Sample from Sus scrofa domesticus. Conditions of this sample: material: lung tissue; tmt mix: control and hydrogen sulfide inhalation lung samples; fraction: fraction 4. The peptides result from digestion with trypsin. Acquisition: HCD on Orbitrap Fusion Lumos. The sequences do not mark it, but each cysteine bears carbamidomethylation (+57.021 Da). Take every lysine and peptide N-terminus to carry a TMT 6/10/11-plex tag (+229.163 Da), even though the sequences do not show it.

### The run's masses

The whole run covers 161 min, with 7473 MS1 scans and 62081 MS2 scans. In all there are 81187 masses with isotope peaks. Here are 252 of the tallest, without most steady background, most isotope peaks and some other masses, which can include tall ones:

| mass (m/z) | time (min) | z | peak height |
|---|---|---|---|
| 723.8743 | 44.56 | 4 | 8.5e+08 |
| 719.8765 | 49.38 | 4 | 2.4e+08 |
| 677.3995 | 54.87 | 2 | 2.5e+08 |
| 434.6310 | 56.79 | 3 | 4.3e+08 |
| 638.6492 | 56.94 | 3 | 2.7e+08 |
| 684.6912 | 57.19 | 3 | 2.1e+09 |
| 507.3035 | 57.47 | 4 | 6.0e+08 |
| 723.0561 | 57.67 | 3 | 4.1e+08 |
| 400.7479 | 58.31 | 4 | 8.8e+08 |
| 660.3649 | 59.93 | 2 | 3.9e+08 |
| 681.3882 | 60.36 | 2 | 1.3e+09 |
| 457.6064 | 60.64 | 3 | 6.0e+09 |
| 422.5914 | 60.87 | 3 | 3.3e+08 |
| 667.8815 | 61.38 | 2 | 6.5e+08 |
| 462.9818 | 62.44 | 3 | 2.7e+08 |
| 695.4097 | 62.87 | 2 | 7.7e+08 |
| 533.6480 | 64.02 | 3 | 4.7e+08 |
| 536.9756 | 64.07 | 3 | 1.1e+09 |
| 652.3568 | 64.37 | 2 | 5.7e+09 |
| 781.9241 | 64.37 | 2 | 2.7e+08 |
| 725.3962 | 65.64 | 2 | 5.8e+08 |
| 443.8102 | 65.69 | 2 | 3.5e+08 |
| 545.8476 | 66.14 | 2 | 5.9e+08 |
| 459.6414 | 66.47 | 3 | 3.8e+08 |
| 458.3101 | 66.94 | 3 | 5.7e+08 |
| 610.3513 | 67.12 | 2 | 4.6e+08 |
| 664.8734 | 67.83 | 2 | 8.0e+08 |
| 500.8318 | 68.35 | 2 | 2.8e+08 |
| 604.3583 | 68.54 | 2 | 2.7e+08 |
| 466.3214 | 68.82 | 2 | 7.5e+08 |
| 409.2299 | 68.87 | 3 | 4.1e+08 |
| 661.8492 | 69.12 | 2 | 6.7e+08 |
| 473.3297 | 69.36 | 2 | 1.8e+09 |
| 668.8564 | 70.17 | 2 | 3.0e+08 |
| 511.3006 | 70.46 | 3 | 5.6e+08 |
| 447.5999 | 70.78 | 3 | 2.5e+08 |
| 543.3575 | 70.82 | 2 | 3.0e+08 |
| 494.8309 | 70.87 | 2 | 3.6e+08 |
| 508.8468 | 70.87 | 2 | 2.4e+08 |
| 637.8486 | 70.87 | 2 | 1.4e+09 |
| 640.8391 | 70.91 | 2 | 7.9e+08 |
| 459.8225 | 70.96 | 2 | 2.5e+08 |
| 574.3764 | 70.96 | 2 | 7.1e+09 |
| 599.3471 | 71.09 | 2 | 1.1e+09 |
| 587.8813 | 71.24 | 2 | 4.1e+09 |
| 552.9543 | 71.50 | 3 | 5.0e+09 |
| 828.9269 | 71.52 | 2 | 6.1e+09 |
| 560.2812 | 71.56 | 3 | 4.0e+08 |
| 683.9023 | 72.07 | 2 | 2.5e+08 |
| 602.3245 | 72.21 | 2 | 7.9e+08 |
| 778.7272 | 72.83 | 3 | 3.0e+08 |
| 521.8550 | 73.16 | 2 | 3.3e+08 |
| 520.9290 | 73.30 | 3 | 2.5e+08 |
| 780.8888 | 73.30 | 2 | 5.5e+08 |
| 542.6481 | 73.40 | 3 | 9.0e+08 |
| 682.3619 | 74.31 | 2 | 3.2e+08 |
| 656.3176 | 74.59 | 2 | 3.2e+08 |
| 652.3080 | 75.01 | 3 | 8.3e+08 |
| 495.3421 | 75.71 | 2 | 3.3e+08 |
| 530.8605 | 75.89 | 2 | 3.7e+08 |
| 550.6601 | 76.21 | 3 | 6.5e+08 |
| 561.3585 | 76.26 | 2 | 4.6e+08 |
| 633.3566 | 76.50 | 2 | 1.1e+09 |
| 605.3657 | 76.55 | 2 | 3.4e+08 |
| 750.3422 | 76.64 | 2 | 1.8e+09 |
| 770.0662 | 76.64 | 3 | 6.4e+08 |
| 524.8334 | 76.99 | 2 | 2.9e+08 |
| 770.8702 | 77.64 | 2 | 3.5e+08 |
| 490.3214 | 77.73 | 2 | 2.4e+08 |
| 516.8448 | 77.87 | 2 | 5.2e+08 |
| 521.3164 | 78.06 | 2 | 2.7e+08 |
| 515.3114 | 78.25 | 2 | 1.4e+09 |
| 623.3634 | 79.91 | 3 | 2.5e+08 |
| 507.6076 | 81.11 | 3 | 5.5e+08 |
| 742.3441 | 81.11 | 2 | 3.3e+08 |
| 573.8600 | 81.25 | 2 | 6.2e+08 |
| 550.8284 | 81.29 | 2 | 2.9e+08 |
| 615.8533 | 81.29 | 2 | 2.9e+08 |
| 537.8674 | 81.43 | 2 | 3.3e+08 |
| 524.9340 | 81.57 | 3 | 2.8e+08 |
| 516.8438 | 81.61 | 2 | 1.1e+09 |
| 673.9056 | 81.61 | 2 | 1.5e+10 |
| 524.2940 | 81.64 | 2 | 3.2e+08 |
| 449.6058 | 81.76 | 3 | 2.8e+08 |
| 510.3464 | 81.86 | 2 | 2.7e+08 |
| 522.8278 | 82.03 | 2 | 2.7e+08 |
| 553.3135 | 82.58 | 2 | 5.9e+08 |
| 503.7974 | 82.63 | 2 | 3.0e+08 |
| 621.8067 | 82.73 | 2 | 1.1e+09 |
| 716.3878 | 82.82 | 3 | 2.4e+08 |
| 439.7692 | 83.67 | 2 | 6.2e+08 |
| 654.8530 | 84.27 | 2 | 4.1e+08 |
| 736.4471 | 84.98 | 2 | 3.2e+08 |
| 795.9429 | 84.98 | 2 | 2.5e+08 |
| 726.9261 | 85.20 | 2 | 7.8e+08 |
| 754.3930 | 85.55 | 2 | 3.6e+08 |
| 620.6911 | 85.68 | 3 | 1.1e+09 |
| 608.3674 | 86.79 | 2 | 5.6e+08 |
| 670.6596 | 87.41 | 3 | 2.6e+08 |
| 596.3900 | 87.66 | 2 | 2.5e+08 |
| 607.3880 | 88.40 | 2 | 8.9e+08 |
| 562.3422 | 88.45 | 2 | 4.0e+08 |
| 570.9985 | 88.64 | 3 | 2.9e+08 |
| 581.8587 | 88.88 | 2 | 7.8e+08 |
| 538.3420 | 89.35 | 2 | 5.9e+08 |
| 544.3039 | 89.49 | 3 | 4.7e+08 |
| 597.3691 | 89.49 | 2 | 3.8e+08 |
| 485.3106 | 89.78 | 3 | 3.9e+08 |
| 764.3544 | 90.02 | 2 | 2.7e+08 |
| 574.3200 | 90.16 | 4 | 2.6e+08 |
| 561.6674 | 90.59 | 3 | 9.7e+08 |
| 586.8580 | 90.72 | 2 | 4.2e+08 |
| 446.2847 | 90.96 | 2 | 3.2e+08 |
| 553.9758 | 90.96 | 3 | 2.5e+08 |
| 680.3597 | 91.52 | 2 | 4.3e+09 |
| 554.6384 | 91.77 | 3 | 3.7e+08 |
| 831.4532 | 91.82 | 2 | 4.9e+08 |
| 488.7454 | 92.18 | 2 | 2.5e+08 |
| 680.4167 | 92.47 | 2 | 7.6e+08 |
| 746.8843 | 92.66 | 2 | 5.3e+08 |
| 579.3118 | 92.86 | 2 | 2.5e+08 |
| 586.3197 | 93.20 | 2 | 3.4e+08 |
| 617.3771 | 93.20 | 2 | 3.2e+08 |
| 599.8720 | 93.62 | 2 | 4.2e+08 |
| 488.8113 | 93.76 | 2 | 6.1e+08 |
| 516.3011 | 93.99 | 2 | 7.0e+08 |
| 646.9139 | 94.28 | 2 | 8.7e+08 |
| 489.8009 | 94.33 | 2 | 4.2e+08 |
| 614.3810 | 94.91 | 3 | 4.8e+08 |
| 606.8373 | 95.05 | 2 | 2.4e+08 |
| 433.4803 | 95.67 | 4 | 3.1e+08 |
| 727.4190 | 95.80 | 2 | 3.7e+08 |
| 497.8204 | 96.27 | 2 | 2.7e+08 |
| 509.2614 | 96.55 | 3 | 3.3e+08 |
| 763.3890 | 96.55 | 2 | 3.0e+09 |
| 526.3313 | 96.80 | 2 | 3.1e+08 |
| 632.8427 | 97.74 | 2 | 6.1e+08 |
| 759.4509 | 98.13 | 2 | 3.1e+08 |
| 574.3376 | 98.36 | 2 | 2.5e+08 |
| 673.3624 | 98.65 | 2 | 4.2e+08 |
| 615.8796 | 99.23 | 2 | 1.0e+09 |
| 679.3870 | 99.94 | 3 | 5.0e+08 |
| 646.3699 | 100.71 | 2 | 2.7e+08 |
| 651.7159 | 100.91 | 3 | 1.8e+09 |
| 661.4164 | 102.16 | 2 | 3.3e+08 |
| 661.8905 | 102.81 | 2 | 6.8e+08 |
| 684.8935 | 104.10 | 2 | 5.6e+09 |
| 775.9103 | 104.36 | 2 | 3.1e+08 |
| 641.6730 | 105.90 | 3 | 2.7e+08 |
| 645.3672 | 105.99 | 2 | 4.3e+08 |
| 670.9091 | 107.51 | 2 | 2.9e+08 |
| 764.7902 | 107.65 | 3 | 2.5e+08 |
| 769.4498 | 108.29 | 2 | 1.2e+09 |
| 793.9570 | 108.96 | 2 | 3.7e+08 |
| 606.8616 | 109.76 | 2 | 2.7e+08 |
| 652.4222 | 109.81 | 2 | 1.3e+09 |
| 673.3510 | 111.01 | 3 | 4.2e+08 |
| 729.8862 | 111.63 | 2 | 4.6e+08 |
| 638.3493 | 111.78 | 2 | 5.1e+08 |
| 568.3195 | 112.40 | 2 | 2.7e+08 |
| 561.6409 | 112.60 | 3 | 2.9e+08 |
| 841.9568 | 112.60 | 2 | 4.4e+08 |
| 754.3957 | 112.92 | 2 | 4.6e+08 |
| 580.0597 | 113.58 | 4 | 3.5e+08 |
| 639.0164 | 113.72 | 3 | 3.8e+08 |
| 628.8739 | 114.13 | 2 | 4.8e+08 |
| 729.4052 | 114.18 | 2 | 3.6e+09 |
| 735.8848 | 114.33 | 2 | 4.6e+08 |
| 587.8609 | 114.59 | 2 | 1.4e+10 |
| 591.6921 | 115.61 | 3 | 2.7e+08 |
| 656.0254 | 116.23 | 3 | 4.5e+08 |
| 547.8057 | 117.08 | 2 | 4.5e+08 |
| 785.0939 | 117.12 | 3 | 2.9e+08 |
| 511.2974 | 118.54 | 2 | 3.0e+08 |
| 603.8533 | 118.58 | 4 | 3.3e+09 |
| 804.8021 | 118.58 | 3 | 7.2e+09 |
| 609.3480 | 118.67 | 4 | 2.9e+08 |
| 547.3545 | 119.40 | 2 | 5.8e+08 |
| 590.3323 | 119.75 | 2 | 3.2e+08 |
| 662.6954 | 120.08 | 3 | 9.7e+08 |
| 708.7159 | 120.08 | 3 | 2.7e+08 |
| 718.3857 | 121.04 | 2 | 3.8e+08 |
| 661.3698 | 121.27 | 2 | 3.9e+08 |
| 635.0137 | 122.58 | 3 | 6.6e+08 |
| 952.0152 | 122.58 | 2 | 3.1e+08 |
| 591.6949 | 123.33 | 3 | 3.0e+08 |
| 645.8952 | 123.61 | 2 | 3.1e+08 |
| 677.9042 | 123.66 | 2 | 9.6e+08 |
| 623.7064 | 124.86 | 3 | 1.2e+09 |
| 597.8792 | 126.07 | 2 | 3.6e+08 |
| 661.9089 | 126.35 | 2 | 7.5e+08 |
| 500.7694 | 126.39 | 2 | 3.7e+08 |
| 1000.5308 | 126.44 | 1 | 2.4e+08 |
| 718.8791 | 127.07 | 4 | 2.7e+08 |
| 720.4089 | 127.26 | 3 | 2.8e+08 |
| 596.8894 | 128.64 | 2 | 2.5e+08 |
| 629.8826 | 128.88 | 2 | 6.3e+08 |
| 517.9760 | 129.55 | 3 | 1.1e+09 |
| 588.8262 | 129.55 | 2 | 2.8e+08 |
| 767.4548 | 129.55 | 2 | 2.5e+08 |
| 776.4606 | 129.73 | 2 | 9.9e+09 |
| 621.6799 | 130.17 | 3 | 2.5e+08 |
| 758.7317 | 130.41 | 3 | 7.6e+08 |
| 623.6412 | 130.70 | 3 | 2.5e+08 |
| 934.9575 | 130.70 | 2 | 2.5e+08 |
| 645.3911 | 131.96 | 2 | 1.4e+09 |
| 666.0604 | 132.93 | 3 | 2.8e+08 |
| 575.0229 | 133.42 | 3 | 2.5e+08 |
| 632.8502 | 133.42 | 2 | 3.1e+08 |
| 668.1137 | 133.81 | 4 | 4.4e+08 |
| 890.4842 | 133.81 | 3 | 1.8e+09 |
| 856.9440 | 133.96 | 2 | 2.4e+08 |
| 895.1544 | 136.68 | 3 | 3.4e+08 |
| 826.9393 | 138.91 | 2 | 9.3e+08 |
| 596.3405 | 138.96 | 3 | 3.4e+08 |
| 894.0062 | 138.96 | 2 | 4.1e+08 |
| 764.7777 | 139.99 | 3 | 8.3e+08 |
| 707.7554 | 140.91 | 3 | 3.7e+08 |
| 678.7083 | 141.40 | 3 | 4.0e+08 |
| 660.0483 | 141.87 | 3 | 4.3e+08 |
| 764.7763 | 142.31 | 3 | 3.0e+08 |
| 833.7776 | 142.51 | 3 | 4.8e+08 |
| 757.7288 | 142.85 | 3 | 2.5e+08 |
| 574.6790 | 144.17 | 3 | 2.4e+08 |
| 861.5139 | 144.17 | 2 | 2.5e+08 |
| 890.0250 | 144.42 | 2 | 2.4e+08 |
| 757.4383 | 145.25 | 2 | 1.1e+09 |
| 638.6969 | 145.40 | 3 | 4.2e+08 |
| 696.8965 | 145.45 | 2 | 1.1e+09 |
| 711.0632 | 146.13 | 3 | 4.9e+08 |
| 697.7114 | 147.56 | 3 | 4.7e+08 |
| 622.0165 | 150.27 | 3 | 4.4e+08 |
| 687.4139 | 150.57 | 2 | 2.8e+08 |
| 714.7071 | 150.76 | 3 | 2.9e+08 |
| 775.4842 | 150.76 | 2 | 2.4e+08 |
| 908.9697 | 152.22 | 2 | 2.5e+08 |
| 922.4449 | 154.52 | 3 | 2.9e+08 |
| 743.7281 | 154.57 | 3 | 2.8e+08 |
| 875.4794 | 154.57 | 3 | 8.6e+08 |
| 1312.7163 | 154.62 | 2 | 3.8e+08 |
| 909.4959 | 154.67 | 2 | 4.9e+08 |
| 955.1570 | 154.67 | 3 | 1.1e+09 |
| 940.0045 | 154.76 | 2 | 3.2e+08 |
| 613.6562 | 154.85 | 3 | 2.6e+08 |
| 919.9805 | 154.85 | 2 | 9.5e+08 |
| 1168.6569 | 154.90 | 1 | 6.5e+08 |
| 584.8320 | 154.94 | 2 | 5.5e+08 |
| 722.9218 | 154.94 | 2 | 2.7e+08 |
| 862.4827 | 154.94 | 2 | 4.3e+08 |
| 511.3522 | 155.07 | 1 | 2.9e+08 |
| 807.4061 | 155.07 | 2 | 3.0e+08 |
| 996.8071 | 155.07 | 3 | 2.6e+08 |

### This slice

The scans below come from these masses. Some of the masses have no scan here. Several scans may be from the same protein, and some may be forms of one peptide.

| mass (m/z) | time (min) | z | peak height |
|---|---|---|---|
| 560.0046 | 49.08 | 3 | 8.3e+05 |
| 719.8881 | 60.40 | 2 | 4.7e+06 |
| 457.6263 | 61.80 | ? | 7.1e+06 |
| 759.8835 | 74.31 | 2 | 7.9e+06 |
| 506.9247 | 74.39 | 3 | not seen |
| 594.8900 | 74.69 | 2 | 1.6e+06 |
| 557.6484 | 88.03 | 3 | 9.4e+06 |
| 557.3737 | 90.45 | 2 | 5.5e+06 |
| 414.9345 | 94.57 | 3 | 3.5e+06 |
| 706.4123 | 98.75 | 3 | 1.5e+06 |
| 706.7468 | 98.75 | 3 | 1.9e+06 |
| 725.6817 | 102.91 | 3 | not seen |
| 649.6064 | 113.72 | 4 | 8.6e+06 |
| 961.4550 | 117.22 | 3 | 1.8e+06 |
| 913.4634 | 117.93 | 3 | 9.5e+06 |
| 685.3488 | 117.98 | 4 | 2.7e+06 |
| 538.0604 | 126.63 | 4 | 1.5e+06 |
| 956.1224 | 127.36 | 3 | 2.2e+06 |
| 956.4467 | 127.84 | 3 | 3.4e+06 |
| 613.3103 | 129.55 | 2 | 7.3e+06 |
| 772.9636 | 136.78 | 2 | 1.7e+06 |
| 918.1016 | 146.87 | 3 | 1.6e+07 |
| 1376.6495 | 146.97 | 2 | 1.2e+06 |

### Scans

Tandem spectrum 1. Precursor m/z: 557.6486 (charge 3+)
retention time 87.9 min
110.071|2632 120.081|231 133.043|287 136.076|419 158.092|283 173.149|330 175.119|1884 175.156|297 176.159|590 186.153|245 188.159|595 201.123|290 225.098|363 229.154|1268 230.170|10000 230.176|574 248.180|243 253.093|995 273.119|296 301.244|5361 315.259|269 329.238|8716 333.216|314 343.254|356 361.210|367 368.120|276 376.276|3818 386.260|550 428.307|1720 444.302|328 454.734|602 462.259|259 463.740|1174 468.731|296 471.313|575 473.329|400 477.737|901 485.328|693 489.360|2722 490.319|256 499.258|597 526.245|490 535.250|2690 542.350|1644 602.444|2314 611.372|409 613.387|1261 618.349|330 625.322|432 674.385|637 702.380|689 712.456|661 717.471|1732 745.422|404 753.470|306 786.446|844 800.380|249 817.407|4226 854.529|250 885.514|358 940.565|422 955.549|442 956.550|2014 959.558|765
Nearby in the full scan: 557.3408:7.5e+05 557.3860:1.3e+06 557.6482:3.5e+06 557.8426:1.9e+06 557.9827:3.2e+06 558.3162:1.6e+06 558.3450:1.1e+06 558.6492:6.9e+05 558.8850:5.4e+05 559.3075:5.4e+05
Ions assigned: 110.071 [imm. H]; 133.043 [imm. C(cam)]; 225.098 [DH-CO internal]; 230.170 [tag ion]; 253.093 [DH internal]; 301.244 [a1]; 329.238 [b1]; 368.120 [DHD internal]; 376.276 [y1]; 428.307 [b2]; 468.731 [b6-H2O++]; 477.737 [b6++]; 489.360 [y2]; 526.245 [b7-H2O++]; 535.250 [b7++]; 542.350 [b3]; 602.444 [y3]; 674.385 [a4]; 702.380 [b4]; 717.471 [y4]; 800.380 [b5-NH3]; 817.407 [b5]; 854.529 [y5]
Possible peptides:
1. VVNCDHDLLK - high, 99%
From: Cysteine rich secretory protein 3 (CRISP3, A0A8D1PUK4)
Looks chimeric with: VGVQVLDR (2+), giving 175.119 [y1]; 386.260 [b2]; 485.328 [b3]; 613.387 [b4]; 712.456 [b5]; 786.446 [y7]; 940.565 [b7]

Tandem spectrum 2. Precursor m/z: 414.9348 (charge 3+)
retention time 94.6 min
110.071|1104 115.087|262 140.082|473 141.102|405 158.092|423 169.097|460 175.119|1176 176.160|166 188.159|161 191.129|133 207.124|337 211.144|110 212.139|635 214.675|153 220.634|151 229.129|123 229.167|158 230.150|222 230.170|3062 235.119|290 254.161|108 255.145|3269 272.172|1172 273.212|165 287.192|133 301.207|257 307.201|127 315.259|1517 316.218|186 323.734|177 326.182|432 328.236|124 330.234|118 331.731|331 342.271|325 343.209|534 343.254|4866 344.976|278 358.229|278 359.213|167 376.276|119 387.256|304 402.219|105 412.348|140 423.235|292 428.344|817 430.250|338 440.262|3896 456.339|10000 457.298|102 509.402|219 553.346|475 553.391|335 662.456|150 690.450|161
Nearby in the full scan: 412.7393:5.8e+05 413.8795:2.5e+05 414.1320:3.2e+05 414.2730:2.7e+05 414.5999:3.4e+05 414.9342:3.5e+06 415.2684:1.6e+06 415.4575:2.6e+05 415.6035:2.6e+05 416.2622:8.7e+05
Ions assigned: 110.071 [imm. H]; 141.102 [PA-CO internal]; 158.092 [y1-NH3]; 169.097 [PA internal]; 175.119 [y1]; 207.124 [PH-CO internal]; 211.144 [IP internal]; 220.634 [y4++]; 230.170 [tag ion]; 235.119 [PH internal]; 254.161 [y2-H2O]; 255.145 [y2-NH3]; 272.172 [y2]; 315.259 [a1]; 326.182 [y3-NH3]; 343.209 [y3]; 343.254 [b1]; 423.235 [y4-NH3]; 428.344 [a2]; 440.262 [y4]; 456.339 [b2]; 553.346 [y5]; 553.391 [b3]; 662.456 [a4]; 690.450 [b4]
Possible peptides:
1. IIPHLPAPR - high, 99%
From: Neutrophil cytosol factor 1 (A0A4X1SK84)

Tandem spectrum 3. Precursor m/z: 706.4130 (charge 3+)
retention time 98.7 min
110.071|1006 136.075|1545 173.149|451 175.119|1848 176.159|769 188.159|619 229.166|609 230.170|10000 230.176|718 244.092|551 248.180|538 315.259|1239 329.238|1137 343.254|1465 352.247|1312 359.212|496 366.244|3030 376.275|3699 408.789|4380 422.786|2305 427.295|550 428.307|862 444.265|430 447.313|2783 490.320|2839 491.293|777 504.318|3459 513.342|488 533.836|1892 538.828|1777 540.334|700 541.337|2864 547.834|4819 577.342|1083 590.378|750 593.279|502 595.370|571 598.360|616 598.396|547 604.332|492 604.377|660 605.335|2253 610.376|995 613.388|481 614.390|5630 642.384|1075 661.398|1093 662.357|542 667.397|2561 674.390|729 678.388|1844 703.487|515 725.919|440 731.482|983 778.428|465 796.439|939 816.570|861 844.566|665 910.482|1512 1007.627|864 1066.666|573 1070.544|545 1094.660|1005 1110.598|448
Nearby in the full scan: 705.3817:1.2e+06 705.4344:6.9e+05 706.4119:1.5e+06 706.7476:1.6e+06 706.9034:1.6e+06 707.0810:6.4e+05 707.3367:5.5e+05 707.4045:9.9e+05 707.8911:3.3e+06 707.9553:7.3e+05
Ions assigned: 136.075 [imm. Y]; 230.170 [tag ion]; 366.244 [b3++]; 376.275 [y1]; 422.786 [b4++]; 447.313 [y2]; 504.318 [b5++]; 538.828 [b6-H2O++]; 547.834 [b6++]; 595.370 [b7-H2O++]; 604.377 [b7++]; 610.376 [y3]; 661.398 [b8++]; 667.397 [y4]; 703.487 [a3]; 725.919 [b9++]; 731.482 [b3]; 778.428 [y5-H2O]; 796.439 [y5]; 816.570 [a4]; 844.566 [b4]; 910.482 [y6]; 1007.627 [b5]; 1066.666 [a6]; 1094.660 [b6]; 1110.598 [y8]
Possible peptides:
1. KGSIYSINEGYAK - high, 99%
From: Fructose-1,6-bisphosphatase 1 (FBP1, P00636)

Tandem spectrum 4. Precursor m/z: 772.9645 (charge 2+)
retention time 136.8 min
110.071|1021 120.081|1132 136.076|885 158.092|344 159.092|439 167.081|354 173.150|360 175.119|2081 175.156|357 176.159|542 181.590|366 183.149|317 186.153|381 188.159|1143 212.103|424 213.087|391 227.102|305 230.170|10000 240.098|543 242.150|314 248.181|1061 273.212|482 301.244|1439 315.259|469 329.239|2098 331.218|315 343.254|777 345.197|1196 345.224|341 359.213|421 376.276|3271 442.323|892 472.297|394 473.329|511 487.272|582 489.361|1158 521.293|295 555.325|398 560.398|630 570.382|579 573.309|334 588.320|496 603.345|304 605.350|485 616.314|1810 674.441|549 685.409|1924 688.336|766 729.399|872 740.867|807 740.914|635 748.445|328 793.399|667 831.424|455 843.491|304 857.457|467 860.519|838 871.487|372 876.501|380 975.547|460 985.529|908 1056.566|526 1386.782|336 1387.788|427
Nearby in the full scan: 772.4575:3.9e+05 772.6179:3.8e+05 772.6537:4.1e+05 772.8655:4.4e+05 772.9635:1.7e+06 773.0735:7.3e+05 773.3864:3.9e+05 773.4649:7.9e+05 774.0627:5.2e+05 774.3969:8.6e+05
Ions assigned: 159.092 [imm. W]; 230.170 [tag ion]; 301.244 [a1]; 329.239 [b1]; 376.276 [y1]; 442.323 [b2]; 489.361 [y2]; 560.398 [y3]; 570.382 [b3]; 674.441 [y4]; 685.409 [b4]; 843.491 [y5-NH3]; 860.519 [y5]; 871.487 [b5]; 975.547 [y6]; 985.529 [b6]; 1056.566 [b7]
Possible peptides:
1. VLQDWNALK - high, 99%
From: E3 ubiquitin-protein ligase UBR5 (UBR5, A0A8D1Y433)

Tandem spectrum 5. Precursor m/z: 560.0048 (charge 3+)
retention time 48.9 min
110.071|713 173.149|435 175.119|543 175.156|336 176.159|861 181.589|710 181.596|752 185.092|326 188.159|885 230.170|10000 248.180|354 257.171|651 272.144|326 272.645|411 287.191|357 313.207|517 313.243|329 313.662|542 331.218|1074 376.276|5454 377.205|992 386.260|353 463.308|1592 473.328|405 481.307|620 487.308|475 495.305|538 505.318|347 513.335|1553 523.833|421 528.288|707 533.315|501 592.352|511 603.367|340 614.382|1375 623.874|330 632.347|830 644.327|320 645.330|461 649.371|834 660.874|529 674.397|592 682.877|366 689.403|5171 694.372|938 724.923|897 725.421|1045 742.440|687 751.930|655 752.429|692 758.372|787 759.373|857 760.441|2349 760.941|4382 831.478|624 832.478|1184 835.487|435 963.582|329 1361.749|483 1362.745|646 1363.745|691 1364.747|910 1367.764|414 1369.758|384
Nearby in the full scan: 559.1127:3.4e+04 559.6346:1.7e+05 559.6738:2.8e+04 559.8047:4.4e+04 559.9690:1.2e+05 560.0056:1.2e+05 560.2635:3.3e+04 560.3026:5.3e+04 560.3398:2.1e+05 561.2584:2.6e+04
Ions assigned: 230.170 [tag ion]; 331.218 [b1]; 376.276 [y1]; 463.308 [y2]; 495.305 [b5++]; 523.833 [y5++]; 533.315 [a3]; 592.352 [y3]; 623.874 [y7++]; 632.347 [b4]; 674.397 [y8++]; 689.403 [y4]
Possible peptides:
1. TTEAKPESK - high, 99%
From: E3 ubiquitin-protein ligase UBR5 (UBR5, A0A8D1Y433)

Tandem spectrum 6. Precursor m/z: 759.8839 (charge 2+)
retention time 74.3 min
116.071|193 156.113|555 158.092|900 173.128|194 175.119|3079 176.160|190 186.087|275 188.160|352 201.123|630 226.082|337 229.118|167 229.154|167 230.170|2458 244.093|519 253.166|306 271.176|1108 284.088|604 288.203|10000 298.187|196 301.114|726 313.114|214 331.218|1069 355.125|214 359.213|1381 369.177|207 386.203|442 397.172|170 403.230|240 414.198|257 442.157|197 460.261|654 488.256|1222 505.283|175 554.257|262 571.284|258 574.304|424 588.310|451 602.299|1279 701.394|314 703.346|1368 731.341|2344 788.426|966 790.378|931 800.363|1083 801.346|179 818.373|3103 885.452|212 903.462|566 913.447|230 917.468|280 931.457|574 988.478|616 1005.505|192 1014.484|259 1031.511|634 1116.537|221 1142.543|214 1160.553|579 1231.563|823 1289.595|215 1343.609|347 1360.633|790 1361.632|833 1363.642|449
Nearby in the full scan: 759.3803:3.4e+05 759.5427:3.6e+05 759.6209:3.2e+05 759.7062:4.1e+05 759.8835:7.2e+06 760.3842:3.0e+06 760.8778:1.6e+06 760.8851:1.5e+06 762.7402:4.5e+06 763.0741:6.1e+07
Ions assigned: 158.092 [y1-NH3]; 173.128 [SI-CO internal]; 175.119 [y1]; 186.087 [GQ internal]; 201.123 [SI internal]; 226.082 [EN-H2O internal]; 229.118 [DL internal]; 230.170 [tag ion]; 244.093 [EN internal]; 271.176 [y2-NH3]; 288.203 [y2]; 301.114 [GQD internal]; 331.218 [a1]; 359.213 [b1]; 386.203 [y3-NH3]; 403.230 [y3]; 414.198 [IGQD internal]; 460.261 [a2]; 488.256 [b2]; 571.284 [y5-NH3]; 574.304 [a3]; 588.310 [y5]; 602.299 [b3]; 701.394 [y6]; 703.346 [a4]; 731.341 [b4]; 788.426 [y7]; 790.378 [a5]; 800.363 [b5-H2O]; 801.346 [b5-NH3]; 818.373 [b5]; 903.462 [a6]; 913.447 [b6-H2O]; 917.468 [y8]; 931.457 [b6]; 988.478 [b7]; 1014.484 [y9-NH3]; 1031.511 [y9]; 1116.537 [b8]; 1142.543 [y10-H2O]; 1160.553 [y10]; 1231.563 [b9]
Possible peptides:
1. EENESIGQDLR - high, 99%
From: non-specific serine/threonine protein kinase (A0A8D1BFB6)

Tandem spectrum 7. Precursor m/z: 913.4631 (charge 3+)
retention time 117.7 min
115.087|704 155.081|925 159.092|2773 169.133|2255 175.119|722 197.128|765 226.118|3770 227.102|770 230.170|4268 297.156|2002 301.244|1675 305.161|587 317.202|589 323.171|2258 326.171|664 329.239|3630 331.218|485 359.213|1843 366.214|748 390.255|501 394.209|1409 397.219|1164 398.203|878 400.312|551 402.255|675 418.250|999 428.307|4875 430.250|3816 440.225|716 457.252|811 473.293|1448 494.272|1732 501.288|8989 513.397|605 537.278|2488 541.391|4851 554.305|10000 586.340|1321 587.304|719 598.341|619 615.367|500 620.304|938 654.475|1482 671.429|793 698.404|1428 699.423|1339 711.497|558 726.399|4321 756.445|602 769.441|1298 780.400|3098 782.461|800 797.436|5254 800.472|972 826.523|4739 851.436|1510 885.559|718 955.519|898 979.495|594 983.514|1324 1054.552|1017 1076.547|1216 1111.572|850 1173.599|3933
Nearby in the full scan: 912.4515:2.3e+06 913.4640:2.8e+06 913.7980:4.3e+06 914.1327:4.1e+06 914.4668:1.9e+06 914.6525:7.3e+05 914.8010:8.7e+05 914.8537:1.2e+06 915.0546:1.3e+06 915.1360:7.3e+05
Ions assigned: 155.081 [GP internal]; 159.092 [imm. W]; 169.133 [PV-CO internal]; 175.119 [y1]; 197.128 [PV internal]; 226.118 [PQ internal]; 227.102 [EP internal]; 230.170 [tag ion]; 297.156 [APQ internal]; 323.171 [PPQ internal]; 326.171 [PVE internal]; 331.218 [a1]; 359.213 [b1]; 394.209 [PPQA internal]; 402.255 [a2]; 430.250 [b2]; 440.225 [y4-NH3]; 457.252 [y4]; 473.293 [a3]; 501.288 [b3]; 537.278 [y5-NH3]; 554.305 [y5]; 587.304 [y11++]; 598.341 [b4]; 620.304 [PPQAPE internal]; 698.404 [a5]; 726.399 [b5]; 769.441 [a6]; 780.400 [y7]; 797.436 [b6]; 851.436 [y8]; 955.519 [a7]; 979.495 [y9]; 983.514 [b7]; 1054.552 [b8]; 1076.547 [y10]; 1111.572 [b9]; 1173.599 [y11]
Possible peptides:
1. EAAPQAWAGPVEEPPQAPEPPQGR - high, 99%
From: Drebrin (A0A8D1ZZX2)

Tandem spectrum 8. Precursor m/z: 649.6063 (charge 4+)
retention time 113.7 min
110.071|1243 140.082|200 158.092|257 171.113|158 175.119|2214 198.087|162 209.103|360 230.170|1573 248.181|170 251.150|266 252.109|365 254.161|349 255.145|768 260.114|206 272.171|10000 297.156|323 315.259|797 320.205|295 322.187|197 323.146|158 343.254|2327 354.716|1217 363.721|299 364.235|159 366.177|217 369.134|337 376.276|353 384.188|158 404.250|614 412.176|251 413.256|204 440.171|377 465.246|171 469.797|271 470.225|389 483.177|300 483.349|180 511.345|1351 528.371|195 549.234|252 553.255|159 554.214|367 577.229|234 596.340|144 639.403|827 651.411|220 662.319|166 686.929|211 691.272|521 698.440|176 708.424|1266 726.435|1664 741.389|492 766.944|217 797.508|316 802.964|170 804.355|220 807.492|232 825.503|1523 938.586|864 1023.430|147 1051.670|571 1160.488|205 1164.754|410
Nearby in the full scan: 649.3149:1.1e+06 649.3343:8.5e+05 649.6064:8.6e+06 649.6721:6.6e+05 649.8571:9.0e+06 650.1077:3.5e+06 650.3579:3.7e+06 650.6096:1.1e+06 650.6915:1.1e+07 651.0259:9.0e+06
Ions assigned: 110.071 [imm. H]; 158.092 [y1-NH3]; 175.119 [y1]; 209.103 [HA internal]; 230.170 [tag ion]; 251.150 [LH internal]; 252.109 [HN internal]; 254.161 [y2-H2O]; 255.145 [y2-NH3]; 272.171 [y2]; 297.156 [PAQ internal]; 315.259 [a1]; 322.187 [LHA internal]; 323.146 [AHN internal]; 343.254 [b1]; 364.235 [LLH internal]; 369.134 [HAC internal]; 384.188 [PAQS internal]; 440.171 [HACA internal]; 470.225 [PTGVD internal]; 483.177 [CAHN internal]; 483.349 [a3]; 511.345 [b3]; 596.340 [PAQSVI internal]; 639.403 [b4]; 651.411 [b10++]; 686.929 [b11++]; 698.440 [a5]; 708.424 [b5-H2O]; 726.435 [b5]; 741.389 [y7]; 766.944 [b12++]; 797.508 [a6]; 807.492 [b6-H2O]; 825.503 [b6]; 938.586 [b7]; 1051.670 [b8]; 1164.754 [b9]
Possible peptides:
1. IPAQSVILLHACAHNPTGVDPR - high, 99%
From: Aspartate aminotransferase, mitochondrial (GOT2, P00506)

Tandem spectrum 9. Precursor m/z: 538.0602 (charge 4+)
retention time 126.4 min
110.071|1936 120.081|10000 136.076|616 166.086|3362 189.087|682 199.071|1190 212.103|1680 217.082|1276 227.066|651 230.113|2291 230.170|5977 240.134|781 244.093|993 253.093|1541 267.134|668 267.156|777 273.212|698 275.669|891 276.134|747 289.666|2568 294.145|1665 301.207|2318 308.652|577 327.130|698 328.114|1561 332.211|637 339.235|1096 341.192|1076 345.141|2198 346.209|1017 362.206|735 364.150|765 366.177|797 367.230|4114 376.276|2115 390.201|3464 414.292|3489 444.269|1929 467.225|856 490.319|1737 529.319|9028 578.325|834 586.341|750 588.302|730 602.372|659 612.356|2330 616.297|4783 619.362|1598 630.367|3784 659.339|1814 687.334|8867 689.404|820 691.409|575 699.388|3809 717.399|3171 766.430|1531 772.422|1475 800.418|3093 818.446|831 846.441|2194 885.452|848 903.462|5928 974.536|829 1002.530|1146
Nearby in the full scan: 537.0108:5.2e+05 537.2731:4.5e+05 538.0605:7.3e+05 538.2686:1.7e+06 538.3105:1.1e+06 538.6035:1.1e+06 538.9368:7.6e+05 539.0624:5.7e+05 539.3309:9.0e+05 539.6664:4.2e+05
Ions assigned: 110.071 [imm. H]; 120.081 [imm. F]; 230.170 [tag ion]; 289.666 [b3++]; 339.235 [a1]; 346.209 [b4++]; 366.177 [LHD internal]; 367.230 [b1]; 376.276 [y1]; 390.201 [IFE internal]; 444.269 [b6-H2O++]; 467.225 [TLHD internal]; 490.319 [y2]; 578.325 [b3]; 619.362 [y3]; 691.409 [b4]; 766.430 [y4]
Possible peptides:
1. HPNIITLHDIFENK - high, 99%
From: non-specific serine/threonine protein kinase (A0A8D1BFB6)

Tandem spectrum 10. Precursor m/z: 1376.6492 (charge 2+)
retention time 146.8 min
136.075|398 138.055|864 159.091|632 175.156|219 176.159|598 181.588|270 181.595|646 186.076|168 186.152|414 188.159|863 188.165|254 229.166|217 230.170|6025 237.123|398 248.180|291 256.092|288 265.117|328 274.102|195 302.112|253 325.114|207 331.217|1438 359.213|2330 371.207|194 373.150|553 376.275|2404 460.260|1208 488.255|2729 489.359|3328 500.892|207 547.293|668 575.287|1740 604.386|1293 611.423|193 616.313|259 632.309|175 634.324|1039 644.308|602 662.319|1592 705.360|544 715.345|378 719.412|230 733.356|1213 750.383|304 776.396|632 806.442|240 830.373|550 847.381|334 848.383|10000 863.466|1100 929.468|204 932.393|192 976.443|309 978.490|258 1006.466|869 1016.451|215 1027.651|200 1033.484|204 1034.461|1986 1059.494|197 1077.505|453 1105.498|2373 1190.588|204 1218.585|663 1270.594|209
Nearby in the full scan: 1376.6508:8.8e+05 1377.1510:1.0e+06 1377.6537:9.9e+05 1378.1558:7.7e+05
Ions assigned: 136.075 [imm. Y]; 159.091 [imm. W]; 230.170 [tag ion]; 237.123 [YT-CO internal]; 256.092 [SAD-H2O internal]; 265.117 [YT internal]; 274.102 [SAD internal]; 302.112 [DW internal]; 331.217 [a1]; 359.213 [b1]; 371.207 [WAL internal]; 373.150 [ADW internal]; 376.275 [y1]; 460.260 [a2]; 488.255 [b2]; 489.359 [y2]; 547.293 [a3]; 575.287 [b3]; 604.386 [y3]; 634.324 [a4]; 644.308 [b4-H2O]; 662.319 [b4]; 705.360 [a5]; 715.345 [b5-H2O]; 719.412 [y4]; 733.356 [b5]; 806.442 [y5]; 830.373 [b6-H2O]; 848.383 [b6]; 863.466 [y6]; 978.490 [y7]; 1006.466 [a7]; 1016.451 [b7-H2O]; 1034.461 [b7]; 1077.505 [a8]; 1105.498 [b8]; 1190.588 [a9]; 1218.585 [b9]; 1270.594 [y9]
Possible peptides:
1. EESSADWALYTYEDGSDDLK - high, 99%
From: Drebrin (A0A8D1ZZX2)

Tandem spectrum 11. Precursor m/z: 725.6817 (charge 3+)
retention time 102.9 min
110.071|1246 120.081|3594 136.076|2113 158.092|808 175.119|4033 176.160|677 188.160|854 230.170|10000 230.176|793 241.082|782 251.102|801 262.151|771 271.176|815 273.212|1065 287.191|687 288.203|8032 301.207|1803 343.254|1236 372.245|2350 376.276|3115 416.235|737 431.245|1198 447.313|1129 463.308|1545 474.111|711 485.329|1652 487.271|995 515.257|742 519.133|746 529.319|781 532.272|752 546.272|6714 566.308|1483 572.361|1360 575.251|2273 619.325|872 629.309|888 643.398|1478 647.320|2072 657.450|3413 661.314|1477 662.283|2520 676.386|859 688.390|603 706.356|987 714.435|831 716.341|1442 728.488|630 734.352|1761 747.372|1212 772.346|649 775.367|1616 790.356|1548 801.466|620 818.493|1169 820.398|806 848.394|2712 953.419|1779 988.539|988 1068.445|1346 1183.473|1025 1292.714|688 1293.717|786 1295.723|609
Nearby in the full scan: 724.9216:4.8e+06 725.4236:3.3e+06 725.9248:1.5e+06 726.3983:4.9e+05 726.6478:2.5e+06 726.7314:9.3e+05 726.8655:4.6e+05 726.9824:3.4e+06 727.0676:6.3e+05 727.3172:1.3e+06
Ions assigned: 110.071 [imm. H]; 120.081 [imm. F]; 158.092 [y1-NH3]; 175.119 [y1]; 230.170 [tag ion]; 566.308 [y4]; 575.251 [b3]; 662.283 [b4]; 747.372 [a5]; 775.367 [b5]
Possible peptides:
1. DDDSLPAETGQNHPFFR - medium, 65%
From: E3 ubiquitin-protein ligase UBR5 (UBR5, A0A8D1Y433), if the peptide is right
Looks chimeric with: GSGDTSNFDDYEEEDIR (3+), giving 288.203 [y2]; 431.245 [b3]; 532.272 [y4]; 546.272 [b4]; 647.320 [b5]; 661.314 [y5]; 734.352 [b6]; 790.356 [y6]; 848.394 [b7]; 953.419 [y7]; 1068.445 [y8]; 1183.473 [y9]

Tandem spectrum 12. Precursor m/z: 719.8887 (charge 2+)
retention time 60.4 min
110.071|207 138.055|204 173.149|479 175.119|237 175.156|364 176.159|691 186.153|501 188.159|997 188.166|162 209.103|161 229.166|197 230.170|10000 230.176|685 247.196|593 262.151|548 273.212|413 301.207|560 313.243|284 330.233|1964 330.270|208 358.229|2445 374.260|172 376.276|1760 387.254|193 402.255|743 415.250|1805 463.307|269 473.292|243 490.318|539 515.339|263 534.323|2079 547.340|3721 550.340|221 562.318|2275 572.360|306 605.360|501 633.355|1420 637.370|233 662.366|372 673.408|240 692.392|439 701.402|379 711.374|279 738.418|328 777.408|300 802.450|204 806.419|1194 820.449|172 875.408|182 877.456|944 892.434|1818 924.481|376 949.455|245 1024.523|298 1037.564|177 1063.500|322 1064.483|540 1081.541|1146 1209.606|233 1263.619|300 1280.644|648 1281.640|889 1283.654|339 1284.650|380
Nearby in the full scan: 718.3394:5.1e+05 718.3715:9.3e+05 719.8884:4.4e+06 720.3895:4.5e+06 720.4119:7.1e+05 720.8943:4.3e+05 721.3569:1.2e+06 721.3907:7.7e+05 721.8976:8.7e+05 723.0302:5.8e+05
Ions assigned: 230.170 [tag ion]; 330.233 [a1]; 358.229 [b1]; 376.276 [y1]; 387.254 [a2]; 415.250 [b2]; 473.292 [y2-NH3]; 490.318 [y2]; 534.323 [a3]; 547.340 [y3]; 562.318 [b3]; 605.360 [a4]; 633.355 [b4]; 662.366 [y4]; 711.374 [precursor-NH3++]; 777.408 [b6]; 806.419 [y6]; 875.408 [b7-NH3]; 877.456 [y7]; 892.434 [b7]; 949.455 [b8]; 1024.523 [y8]; 1063.500 [b9]; 1081.541 [y9]
Possible peptides:
1. QGFASGDGNK - high, 99%
From: Aspartate aminotransferase, mitochondrial (GOT2, P00506)

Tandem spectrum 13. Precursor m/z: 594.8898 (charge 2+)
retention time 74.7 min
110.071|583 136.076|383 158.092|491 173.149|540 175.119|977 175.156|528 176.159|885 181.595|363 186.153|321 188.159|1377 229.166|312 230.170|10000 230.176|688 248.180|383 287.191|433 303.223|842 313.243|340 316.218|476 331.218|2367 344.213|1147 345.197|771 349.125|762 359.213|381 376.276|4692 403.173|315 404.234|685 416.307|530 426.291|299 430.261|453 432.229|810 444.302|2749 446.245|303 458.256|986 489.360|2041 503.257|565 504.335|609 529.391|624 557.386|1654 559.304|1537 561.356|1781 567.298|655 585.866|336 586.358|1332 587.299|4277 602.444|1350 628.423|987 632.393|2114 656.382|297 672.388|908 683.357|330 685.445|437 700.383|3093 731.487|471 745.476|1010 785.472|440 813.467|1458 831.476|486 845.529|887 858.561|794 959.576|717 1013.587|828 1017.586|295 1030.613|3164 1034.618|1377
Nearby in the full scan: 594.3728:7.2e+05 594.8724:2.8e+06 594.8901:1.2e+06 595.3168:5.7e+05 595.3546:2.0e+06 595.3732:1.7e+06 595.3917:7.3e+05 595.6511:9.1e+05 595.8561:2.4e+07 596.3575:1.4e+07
Ions assigned: 230.170 [tag ion]; 303.223 [a1]; 331.218 [b1]; 376.276 [y1]; 416.307 [a2]; 426.291 [b2-H2O]; 444.302 [b2]; 504.335 [y2]; 529.391 [a3]; 557.386 [b3]; 561.356 [y3]; 628.423 [b4]; 632.393 [y4]; 685.445 [b5]; 745.476 [y5]; 858.561 [y6]
Possible peptides:
1. TLIAGQK - high, 99%
From: E3 ubiquitin-protein ligase UBR5 (UBR5, A0A8D1Y433)

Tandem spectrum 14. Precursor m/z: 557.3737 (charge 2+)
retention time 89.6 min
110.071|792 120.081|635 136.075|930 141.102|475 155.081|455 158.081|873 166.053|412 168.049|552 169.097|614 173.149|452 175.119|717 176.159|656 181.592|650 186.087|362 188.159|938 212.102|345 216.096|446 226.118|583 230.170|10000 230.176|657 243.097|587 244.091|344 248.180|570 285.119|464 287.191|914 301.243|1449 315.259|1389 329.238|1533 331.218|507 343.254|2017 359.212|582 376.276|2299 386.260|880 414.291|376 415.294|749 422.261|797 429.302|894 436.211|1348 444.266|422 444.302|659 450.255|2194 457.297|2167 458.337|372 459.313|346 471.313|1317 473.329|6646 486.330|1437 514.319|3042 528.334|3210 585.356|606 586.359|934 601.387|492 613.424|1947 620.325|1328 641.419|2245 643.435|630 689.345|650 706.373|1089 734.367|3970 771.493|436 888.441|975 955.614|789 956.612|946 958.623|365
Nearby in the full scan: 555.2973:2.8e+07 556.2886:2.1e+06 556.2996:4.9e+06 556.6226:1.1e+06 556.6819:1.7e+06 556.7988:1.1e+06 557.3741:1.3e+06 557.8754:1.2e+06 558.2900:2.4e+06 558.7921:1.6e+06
Ions assigned: none made
Possible peptides: not identified

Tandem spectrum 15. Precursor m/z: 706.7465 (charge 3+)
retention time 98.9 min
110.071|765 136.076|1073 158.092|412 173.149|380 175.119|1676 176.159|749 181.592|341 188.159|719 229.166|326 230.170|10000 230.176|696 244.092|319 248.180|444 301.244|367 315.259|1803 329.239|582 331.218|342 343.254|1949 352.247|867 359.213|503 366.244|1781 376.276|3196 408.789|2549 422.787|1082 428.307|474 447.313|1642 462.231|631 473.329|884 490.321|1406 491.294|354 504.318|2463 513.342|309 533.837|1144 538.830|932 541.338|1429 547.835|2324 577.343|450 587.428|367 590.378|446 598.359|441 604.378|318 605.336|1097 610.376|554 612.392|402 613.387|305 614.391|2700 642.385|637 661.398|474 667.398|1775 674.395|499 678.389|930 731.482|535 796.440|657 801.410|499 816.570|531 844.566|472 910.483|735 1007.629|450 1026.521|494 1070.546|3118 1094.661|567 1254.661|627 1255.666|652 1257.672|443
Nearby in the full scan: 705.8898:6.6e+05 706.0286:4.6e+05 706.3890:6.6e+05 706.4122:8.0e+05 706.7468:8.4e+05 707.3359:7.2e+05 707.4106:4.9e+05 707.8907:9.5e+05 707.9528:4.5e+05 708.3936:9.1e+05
Ions assigned: 136.076 [imm. Y]; 230.170 [tag ion]; 366.244 [b3++]; 376.276 [y1]; 422.787 [b4++]; 447.313 [y2]; 504.318 [b5++]; 538.830 [b6-H2O++]; 547.835 [b6++]; 587.428 [b1]; 604.378 [b7++]; 610.376 [y3]; 661.398 [b8++]; 667.398 [y4]; 731.482 [b3]; 796.440 [y5]; 816.570 [a4]; 844.566 [b4]; 910.483 [y6]; 1007.629 [b5]; 1094.661 [b6]
Possible peptides:
1. KGSIYSINEGYAK via the M+1 peak - high, 99%
From: Fructose-1,6-bisphosphatase 1 (FBP1, P00636)

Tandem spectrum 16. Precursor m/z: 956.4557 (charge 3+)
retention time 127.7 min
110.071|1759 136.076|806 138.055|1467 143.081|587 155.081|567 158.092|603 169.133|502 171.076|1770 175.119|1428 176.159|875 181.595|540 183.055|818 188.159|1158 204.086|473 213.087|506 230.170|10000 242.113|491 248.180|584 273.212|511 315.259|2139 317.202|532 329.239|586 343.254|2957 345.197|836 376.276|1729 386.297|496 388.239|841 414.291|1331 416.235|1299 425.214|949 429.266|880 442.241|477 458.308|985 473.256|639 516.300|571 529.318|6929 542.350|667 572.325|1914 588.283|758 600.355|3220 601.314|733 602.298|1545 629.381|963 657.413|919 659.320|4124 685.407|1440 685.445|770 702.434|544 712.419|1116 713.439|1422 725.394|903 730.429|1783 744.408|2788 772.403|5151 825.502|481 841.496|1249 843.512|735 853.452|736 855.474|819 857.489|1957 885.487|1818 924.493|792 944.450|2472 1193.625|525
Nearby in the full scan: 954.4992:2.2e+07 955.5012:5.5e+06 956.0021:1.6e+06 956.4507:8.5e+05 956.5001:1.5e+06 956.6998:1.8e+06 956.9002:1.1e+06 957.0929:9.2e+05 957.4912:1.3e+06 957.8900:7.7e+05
Ions assigned: 110.071 [imm. H]; 136.076 [imm. Y]; 158.092 [y1-NH3]; 175.119 [y1]; 230.170 [tag ion]; 458.308 [y4]; 601.314 [b3]; 944.450 [b6]
Possible peptides:
1. QENVEDHYEMGEELGSGQFAIVR via the M+1 peak - low, 55%
From: non-specific serine/threonine protein kinase (A0A8D1BFB6), if the peptide is right

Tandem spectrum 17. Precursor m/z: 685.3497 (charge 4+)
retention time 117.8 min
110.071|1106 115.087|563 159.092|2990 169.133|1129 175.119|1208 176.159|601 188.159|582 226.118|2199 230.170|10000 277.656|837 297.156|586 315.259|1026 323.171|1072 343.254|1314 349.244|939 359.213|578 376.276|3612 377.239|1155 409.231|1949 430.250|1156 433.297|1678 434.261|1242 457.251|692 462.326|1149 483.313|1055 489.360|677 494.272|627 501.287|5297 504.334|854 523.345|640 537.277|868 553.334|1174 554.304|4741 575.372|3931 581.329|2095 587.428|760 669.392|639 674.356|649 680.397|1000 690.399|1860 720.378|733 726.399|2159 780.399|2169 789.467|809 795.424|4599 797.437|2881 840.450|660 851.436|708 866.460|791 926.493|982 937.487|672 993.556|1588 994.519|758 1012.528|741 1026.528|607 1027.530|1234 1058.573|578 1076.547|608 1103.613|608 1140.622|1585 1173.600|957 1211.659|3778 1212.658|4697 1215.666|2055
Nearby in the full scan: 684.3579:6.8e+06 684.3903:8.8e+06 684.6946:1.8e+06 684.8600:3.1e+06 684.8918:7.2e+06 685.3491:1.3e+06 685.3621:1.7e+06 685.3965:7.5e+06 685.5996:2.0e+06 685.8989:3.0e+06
Same neutral mass as scan 7, in a different charge state and at about the same time. Shared peaks include that scan's b6, y1, y4, y5, y7, y8, y10 and y11.
Ions assigned: 159.092 [imm. W]; 175.119 [y1]; 226.118 [AGP internal]; 230.170 [tag ion]; 277.656 [y5++]; 297.156 [APQ internal]; 323.171 [PPQ internal]; 359.213 [b1]; 430.250 [b2]; 457.251 [y4]; 501.287 [b3]; 537.277 [y5-NH3]; 554.304 [y5]; 726.399 [b5]; 780.399 [y7]; 797.437 [b6]; 851.436 [y8]; 1076.547 [y10]; 1173.600 [y11]
Possible peptides:
1. EAAPQAWAGPVEEPPQAPEPPQGR - high, 99%
From: Drebrin (A0A8D1ZZX2)
Looks chimeric with: FGFVDAQK (2+), giving 376.276 [y1]; 434.261 [b2]; 504.334 [y2]; 575.372 [y3]; 581.329 [b3]; 680.397 [b4]; 690.399 [y4]; 789.467 [y5]; 795.424 [b5]; 866.460 [b6]; 993.556 [y7]; 994.519 [b7]

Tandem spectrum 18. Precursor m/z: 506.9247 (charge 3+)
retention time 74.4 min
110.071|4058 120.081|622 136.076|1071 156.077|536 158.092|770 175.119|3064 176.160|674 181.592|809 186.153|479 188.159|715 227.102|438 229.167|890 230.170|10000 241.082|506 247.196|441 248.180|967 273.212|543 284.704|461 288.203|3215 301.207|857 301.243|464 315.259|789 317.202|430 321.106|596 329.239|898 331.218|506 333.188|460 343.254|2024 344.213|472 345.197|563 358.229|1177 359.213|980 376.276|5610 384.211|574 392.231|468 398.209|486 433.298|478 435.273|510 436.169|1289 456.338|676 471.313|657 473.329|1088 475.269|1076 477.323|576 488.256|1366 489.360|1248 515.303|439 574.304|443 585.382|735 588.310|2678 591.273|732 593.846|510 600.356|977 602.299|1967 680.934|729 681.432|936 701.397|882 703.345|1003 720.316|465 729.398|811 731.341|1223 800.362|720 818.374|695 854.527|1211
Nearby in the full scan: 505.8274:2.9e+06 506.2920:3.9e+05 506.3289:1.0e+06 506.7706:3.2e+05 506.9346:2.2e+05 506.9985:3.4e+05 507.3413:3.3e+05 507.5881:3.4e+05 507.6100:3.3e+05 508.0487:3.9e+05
Same neutral mass as scan 6, at another charge and at about the same time. Shared peaks include that scan's b2, b3, b4, b5, y1, y2, y5 and y6.
Ions assigned: 158.092 [y1-NH3]; 175.119 [y1]; 230.170 [tag ion]; 288.203 [y2]; 331.218 [a1]; 359.213 [b1]; 488.256 [b2]; 574.304 [a3]; 588.310 [y5]; 602.299 [b3]; 701.397 [y6]; 703.345 [a4]; 731.341 [b4]; 800.362 [b5-H2O]; 818.374 [b5]
Possible peptides:
1. EENESIGQDLR - high, 99%
From: non-specific serine/threonine protein kinase (A0A8D1BFB6)

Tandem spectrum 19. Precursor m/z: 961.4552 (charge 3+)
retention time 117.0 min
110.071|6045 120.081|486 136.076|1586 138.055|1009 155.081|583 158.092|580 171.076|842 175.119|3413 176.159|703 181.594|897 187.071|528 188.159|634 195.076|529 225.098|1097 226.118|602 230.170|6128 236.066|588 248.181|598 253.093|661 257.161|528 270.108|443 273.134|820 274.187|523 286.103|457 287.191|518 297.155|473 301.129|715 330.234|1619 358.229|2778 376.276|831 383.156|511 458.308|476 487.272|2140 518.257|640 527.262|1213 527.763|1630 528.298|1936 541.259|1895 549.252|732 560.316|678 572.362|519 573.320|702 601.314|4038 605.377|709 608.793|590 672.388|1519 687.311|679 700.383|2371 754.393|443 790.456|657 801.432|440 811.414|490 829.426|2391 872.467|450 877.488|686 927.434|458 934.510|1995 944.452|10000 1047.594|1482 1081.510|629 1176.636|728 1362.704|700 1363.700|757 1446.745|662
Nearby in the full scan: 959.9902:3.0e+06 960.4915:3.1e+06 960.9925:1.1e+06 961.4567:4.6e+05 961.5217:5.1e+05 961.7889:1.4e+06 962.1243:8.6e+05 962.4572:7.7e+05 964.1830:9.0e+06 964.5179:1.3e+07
Ions assigned: 110.071 [imm. H]; 120.081 [imm. F]; 136.076 [imm. Y]; 158.092 [y1-NH3]; 175.119 [y1]; 187.071 [GE internal]; 225.098 [DH-CO internal]; 230.170 [tag ion]; 253.093 [DH internal]; 257.161 [y2-NH3]; 273.134 [HY-CO internal]; 274.187 [y2]; 301.129 [HY internal]; 330.234 [a1]; 358.229 [b1]; 458.308 [y4]; 487.272 [b2]; 541.259 [b7++]; 573.320 [a3]; 601.314 [b3]; 605.377 [y5]; 672.388 [a4]; 687.311 [b9++]; 700.383 [b4]; 790.456 [y7]; 801.432 [a5]; 811.414 [b5-H2O]; 829.426 [b5]; 877.488 [y8]; 927.434 [b6-NH3]; 934.510 [y9]; 944.452 [b6]; 1047.594 [y10]; 1081.510 [b7]; 1176.636 [y11]; 1362.704 [y13]; 1363.700 [y13 isotope]
Possible peptides:
1. QENVEDHYEM(ox)GEELGSGQFAIVR - high, 99%
From: non-specific serine/threonine protein kinase (A0A8D1BFB6)

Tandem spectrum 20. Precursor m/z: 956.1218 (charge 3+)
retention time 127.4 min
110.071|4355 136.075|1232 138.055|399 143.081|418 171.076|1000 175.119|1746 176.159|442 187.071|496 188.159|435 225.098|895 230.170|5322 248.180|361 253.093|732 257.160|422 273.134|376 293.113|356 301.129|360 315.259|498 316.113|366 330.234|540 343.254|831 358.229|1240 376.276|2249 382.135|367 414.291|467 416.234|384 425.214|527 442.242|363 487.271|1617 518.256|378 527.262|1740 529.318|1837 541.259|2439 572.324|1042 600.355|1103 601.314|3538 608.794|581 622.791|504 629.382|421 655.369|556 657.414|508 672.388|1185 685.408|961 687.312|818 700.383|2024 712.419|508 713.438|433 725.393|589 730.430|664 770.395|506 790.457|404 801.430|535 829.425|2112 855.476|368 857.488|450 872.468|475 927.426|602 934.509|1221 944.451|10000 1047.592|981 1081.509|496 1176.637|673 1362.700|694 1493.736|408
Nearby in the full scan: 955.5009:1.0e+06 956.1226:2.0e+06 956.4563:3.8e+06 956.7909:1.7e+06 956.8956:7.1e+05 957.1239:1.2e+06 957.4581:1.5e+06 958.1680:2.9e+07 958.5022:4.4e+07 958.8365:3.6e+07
Relative to scan 19, this peptide measures about 16.00 Da lighter. Recurring here: scan 19's b7++, b9++, y1, y7, y9, y10, y11 and y13.
Ions assigned: 110.071 [imm. H]; 136.075 [imm. Y]; 175.119 [y1]; 187.071 [GE internal]; 225.098 [DH-CO internal]; 230.170 [tag ion]; 253.093 [DH internal]; 257.160 [y2-NH3]; 273.134 [HY-CO internal]; 293.113 [YE internal]; 301.129 [HY internal]; 316.113 [GEE internal]; 330.234 [a1]; 358.229 [b1]; 382.135 [EDH internal]; 487.271 [b2]; 541.259 [b7++]; 601.314 [b3]; 622.791 [b8++]; 672.388 [a4]; 687.312 [b9++]; 700.383 [b4]; 790.457 [y7]; 801.430 [a5]; 829.425 [b5]; 927.426 [b6-NH3]; 934.509 [y9]; 944.451 [b6]; 1047.592 [y10]; 1081.509 [b7]; 1176.637 [y11]; 1362.700 [y13]; 1493.736 [y14]
Possible peptides:
1. QENVEDHYEMGEELGSGQFAIVR - high, 99%
From: non-specific serine/threonine protein kinase (A0A8D1BFB6)

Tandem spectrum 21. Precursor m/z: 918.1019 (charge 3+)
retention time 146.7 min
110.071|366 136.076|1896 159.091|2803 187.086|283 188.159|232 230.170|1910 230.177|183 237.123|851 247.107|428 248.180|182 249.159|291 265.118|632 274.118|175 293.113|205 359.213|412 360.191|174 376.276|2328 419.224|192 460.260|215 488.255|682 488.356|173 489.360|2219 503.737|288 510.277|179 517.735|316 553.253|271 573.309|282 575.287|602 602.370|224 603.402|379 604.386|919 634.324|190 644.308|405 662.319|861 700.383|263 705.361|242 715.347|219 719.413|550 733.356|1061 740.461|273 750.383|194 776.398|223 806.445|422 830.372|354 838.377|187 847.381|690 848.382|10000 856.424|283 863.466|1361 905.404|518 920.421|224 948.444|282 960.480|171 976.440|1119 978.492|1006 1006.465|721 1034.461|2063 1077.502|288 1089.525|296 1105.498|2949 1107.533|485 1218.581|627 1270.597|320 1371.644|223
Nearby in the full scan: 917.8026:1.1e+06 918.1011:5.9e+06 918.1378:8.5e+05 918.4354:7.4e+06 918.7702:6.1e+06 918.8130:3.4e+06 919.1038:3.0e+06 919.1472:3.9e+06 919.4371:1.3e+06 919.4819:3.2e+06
The same neutral mass as scan 10, at another charge and at about the same time. The peaks in common include scan 10's y1, y2, y3, y4, y5, y6, y7 and y9.
Ions assigned: 136.076 [imm. Y]; 159.091 [imm. W]; 230.170 [tag ion]; 237.123 [YT-CO internal]; 247.107 [YT-H2O internal]; 265.118 [YT internal]; 293.113 [YE internal]; 359.213 [b1]; 376.276 [y1]; 460.260 [a2]; 488.255 [b2]; 489.360 [y2]; 575.287 [b3]; 604.386 [y3]; 634.324 [a4]; 644.308 [b4-H2O]; 662.319 [b4]; 705.361 [a5]; 715.347 [b5-H2O]; 719.413 [y4]; 733.356 [b5]; 806.445 [y5]; 830.372 [b6-H2O]; 848.382 [b6]; 863.466 [y6]; 960.480 [y7-H2O]; 978.492 [y7]; 1006.465 [a7]; 1034.461 [b7]; 1077.502 [a8]; 1105.498 [b8]; 1107.533 [y8]; 1218.581 [b9]; 1270.597 [y9]; 1371.644 [y10]
Possible peptides:
1. EESSADWALYTYEDGSDDLK - high, 99%
From: Drebrin (A0A8D1ZZX2)

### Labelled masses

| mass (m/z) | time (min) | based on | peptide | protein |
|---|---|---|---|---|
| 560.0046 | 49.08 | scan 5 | TTEAKPESK | UBR5 |
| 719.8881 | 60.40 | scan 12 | QGFASGDGNK | GOT2 |
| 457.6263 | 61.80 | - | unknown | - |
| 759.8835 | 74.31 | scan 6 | EENESIGQDLR | non-specific serine/threonine protein kinase (A0A8D1BFB6) |
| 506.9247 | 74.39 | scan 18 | EENESIGQDLR | non-specific serine/threonine protein kinase (A0A8D1BFB6) |
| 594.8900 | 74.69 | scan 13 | TLIAGQK | UBR5 |
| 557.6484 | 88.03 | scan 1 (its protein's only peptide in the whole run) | VVNCDHDLLK | CRISP3 (rests on one peptide) |
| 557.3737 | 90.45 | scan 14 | unknown | - |
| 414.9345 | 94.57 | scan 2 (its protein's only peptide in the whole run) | IIPHLPAPR | Neutrophil cytosol factor 1 (A0A4X1SK84) (rests on one peptide) |
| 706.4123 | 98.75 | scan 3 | KGSIYSINEGYAK | FBP1 |
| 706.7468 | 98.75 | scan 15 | KGSIYSINEGYAK via the M+1 peak | FBP1 |
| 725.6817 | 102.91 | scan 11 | DDDSLPAETGQNHPFFR (uncertain) | UBR5, if the peptide is right |
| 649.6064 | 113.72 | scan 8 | IPAQSVILLHACAHNPTGVDPR | GOT2 |
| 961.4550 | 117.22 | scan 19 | QENVEDHYEM(ox)GEELGSGQFAIVR | non-specific serine/threonine protein kinase (A0A8D1BFB6) |
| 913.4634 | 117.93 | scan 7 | EAAPQAWAGPVEEPPQAPEPPQGR | Drebrin (A0A8D1ZZX2) |
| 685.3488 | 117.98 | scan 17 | EAAPQAWAGPVEEPPQAPEPPQGR | Drebrin (A0A8D1ZZX2) |
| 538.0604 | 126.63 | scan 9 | HPNIITLHDIFENK | non-specific serine/threonine protein kinase (A0A8D1BFB6) |
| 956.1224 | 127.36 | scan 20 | QENVEDHYEMGEELGSGQFAIVR | non-specific serine/threonine protein kinase (A0A8D1BFB6) |
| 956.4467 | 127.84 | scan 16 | QENVEDHYEMGEELGSGQFAIVR via the M+1 peak (uncertain) | non-specific serine/threonine protein kinase (A0A8D1BFB6), if the peptide is right |
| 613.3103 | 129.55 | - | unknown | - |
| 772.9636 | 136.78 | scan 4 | VLQDWNALK | UBR5 |
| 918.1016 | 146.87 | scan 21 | EESSADWALYTYEDGSDDLK | Drebrin (A0A8D1ZZX2) |
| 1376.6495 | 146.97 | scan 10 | EESSADWALYTYEDGSDDLK | Drebrin (A0A8D1ZZX2) |

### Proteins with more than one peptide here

- Scans 4, 5 and 13: 3 peptides of E3 ubiquitin-protein ligase UBR5 (UBR5, A0A8D1Y433). These scans cover residues 591-599, 1242-1248 and 1332-1340 of its 2798 residues. Scan 11 may belong here too.
- Scans 6, 9, 18, 19 and 20: 3 peptides of non-specific serine/threonine protein kinase (A0A8D1BFB6). These scans cover residues 6-28, 73-86 and 369-379 of its 454 residues. Scan 16 may belong here too.
- Scans 7, 10, 17 and 21: 2 peptides of Drebrin (A0A8D1ZZX2). These scans cover residues 23-42 and 441-464 of its 828 residues.
- Scans 8 and 12: 2 peptides of Aspartate aminotransferase, mitochondrial (GOT2, P00506). These scans cover residues 201-222 and 247-256 of its 430 residues.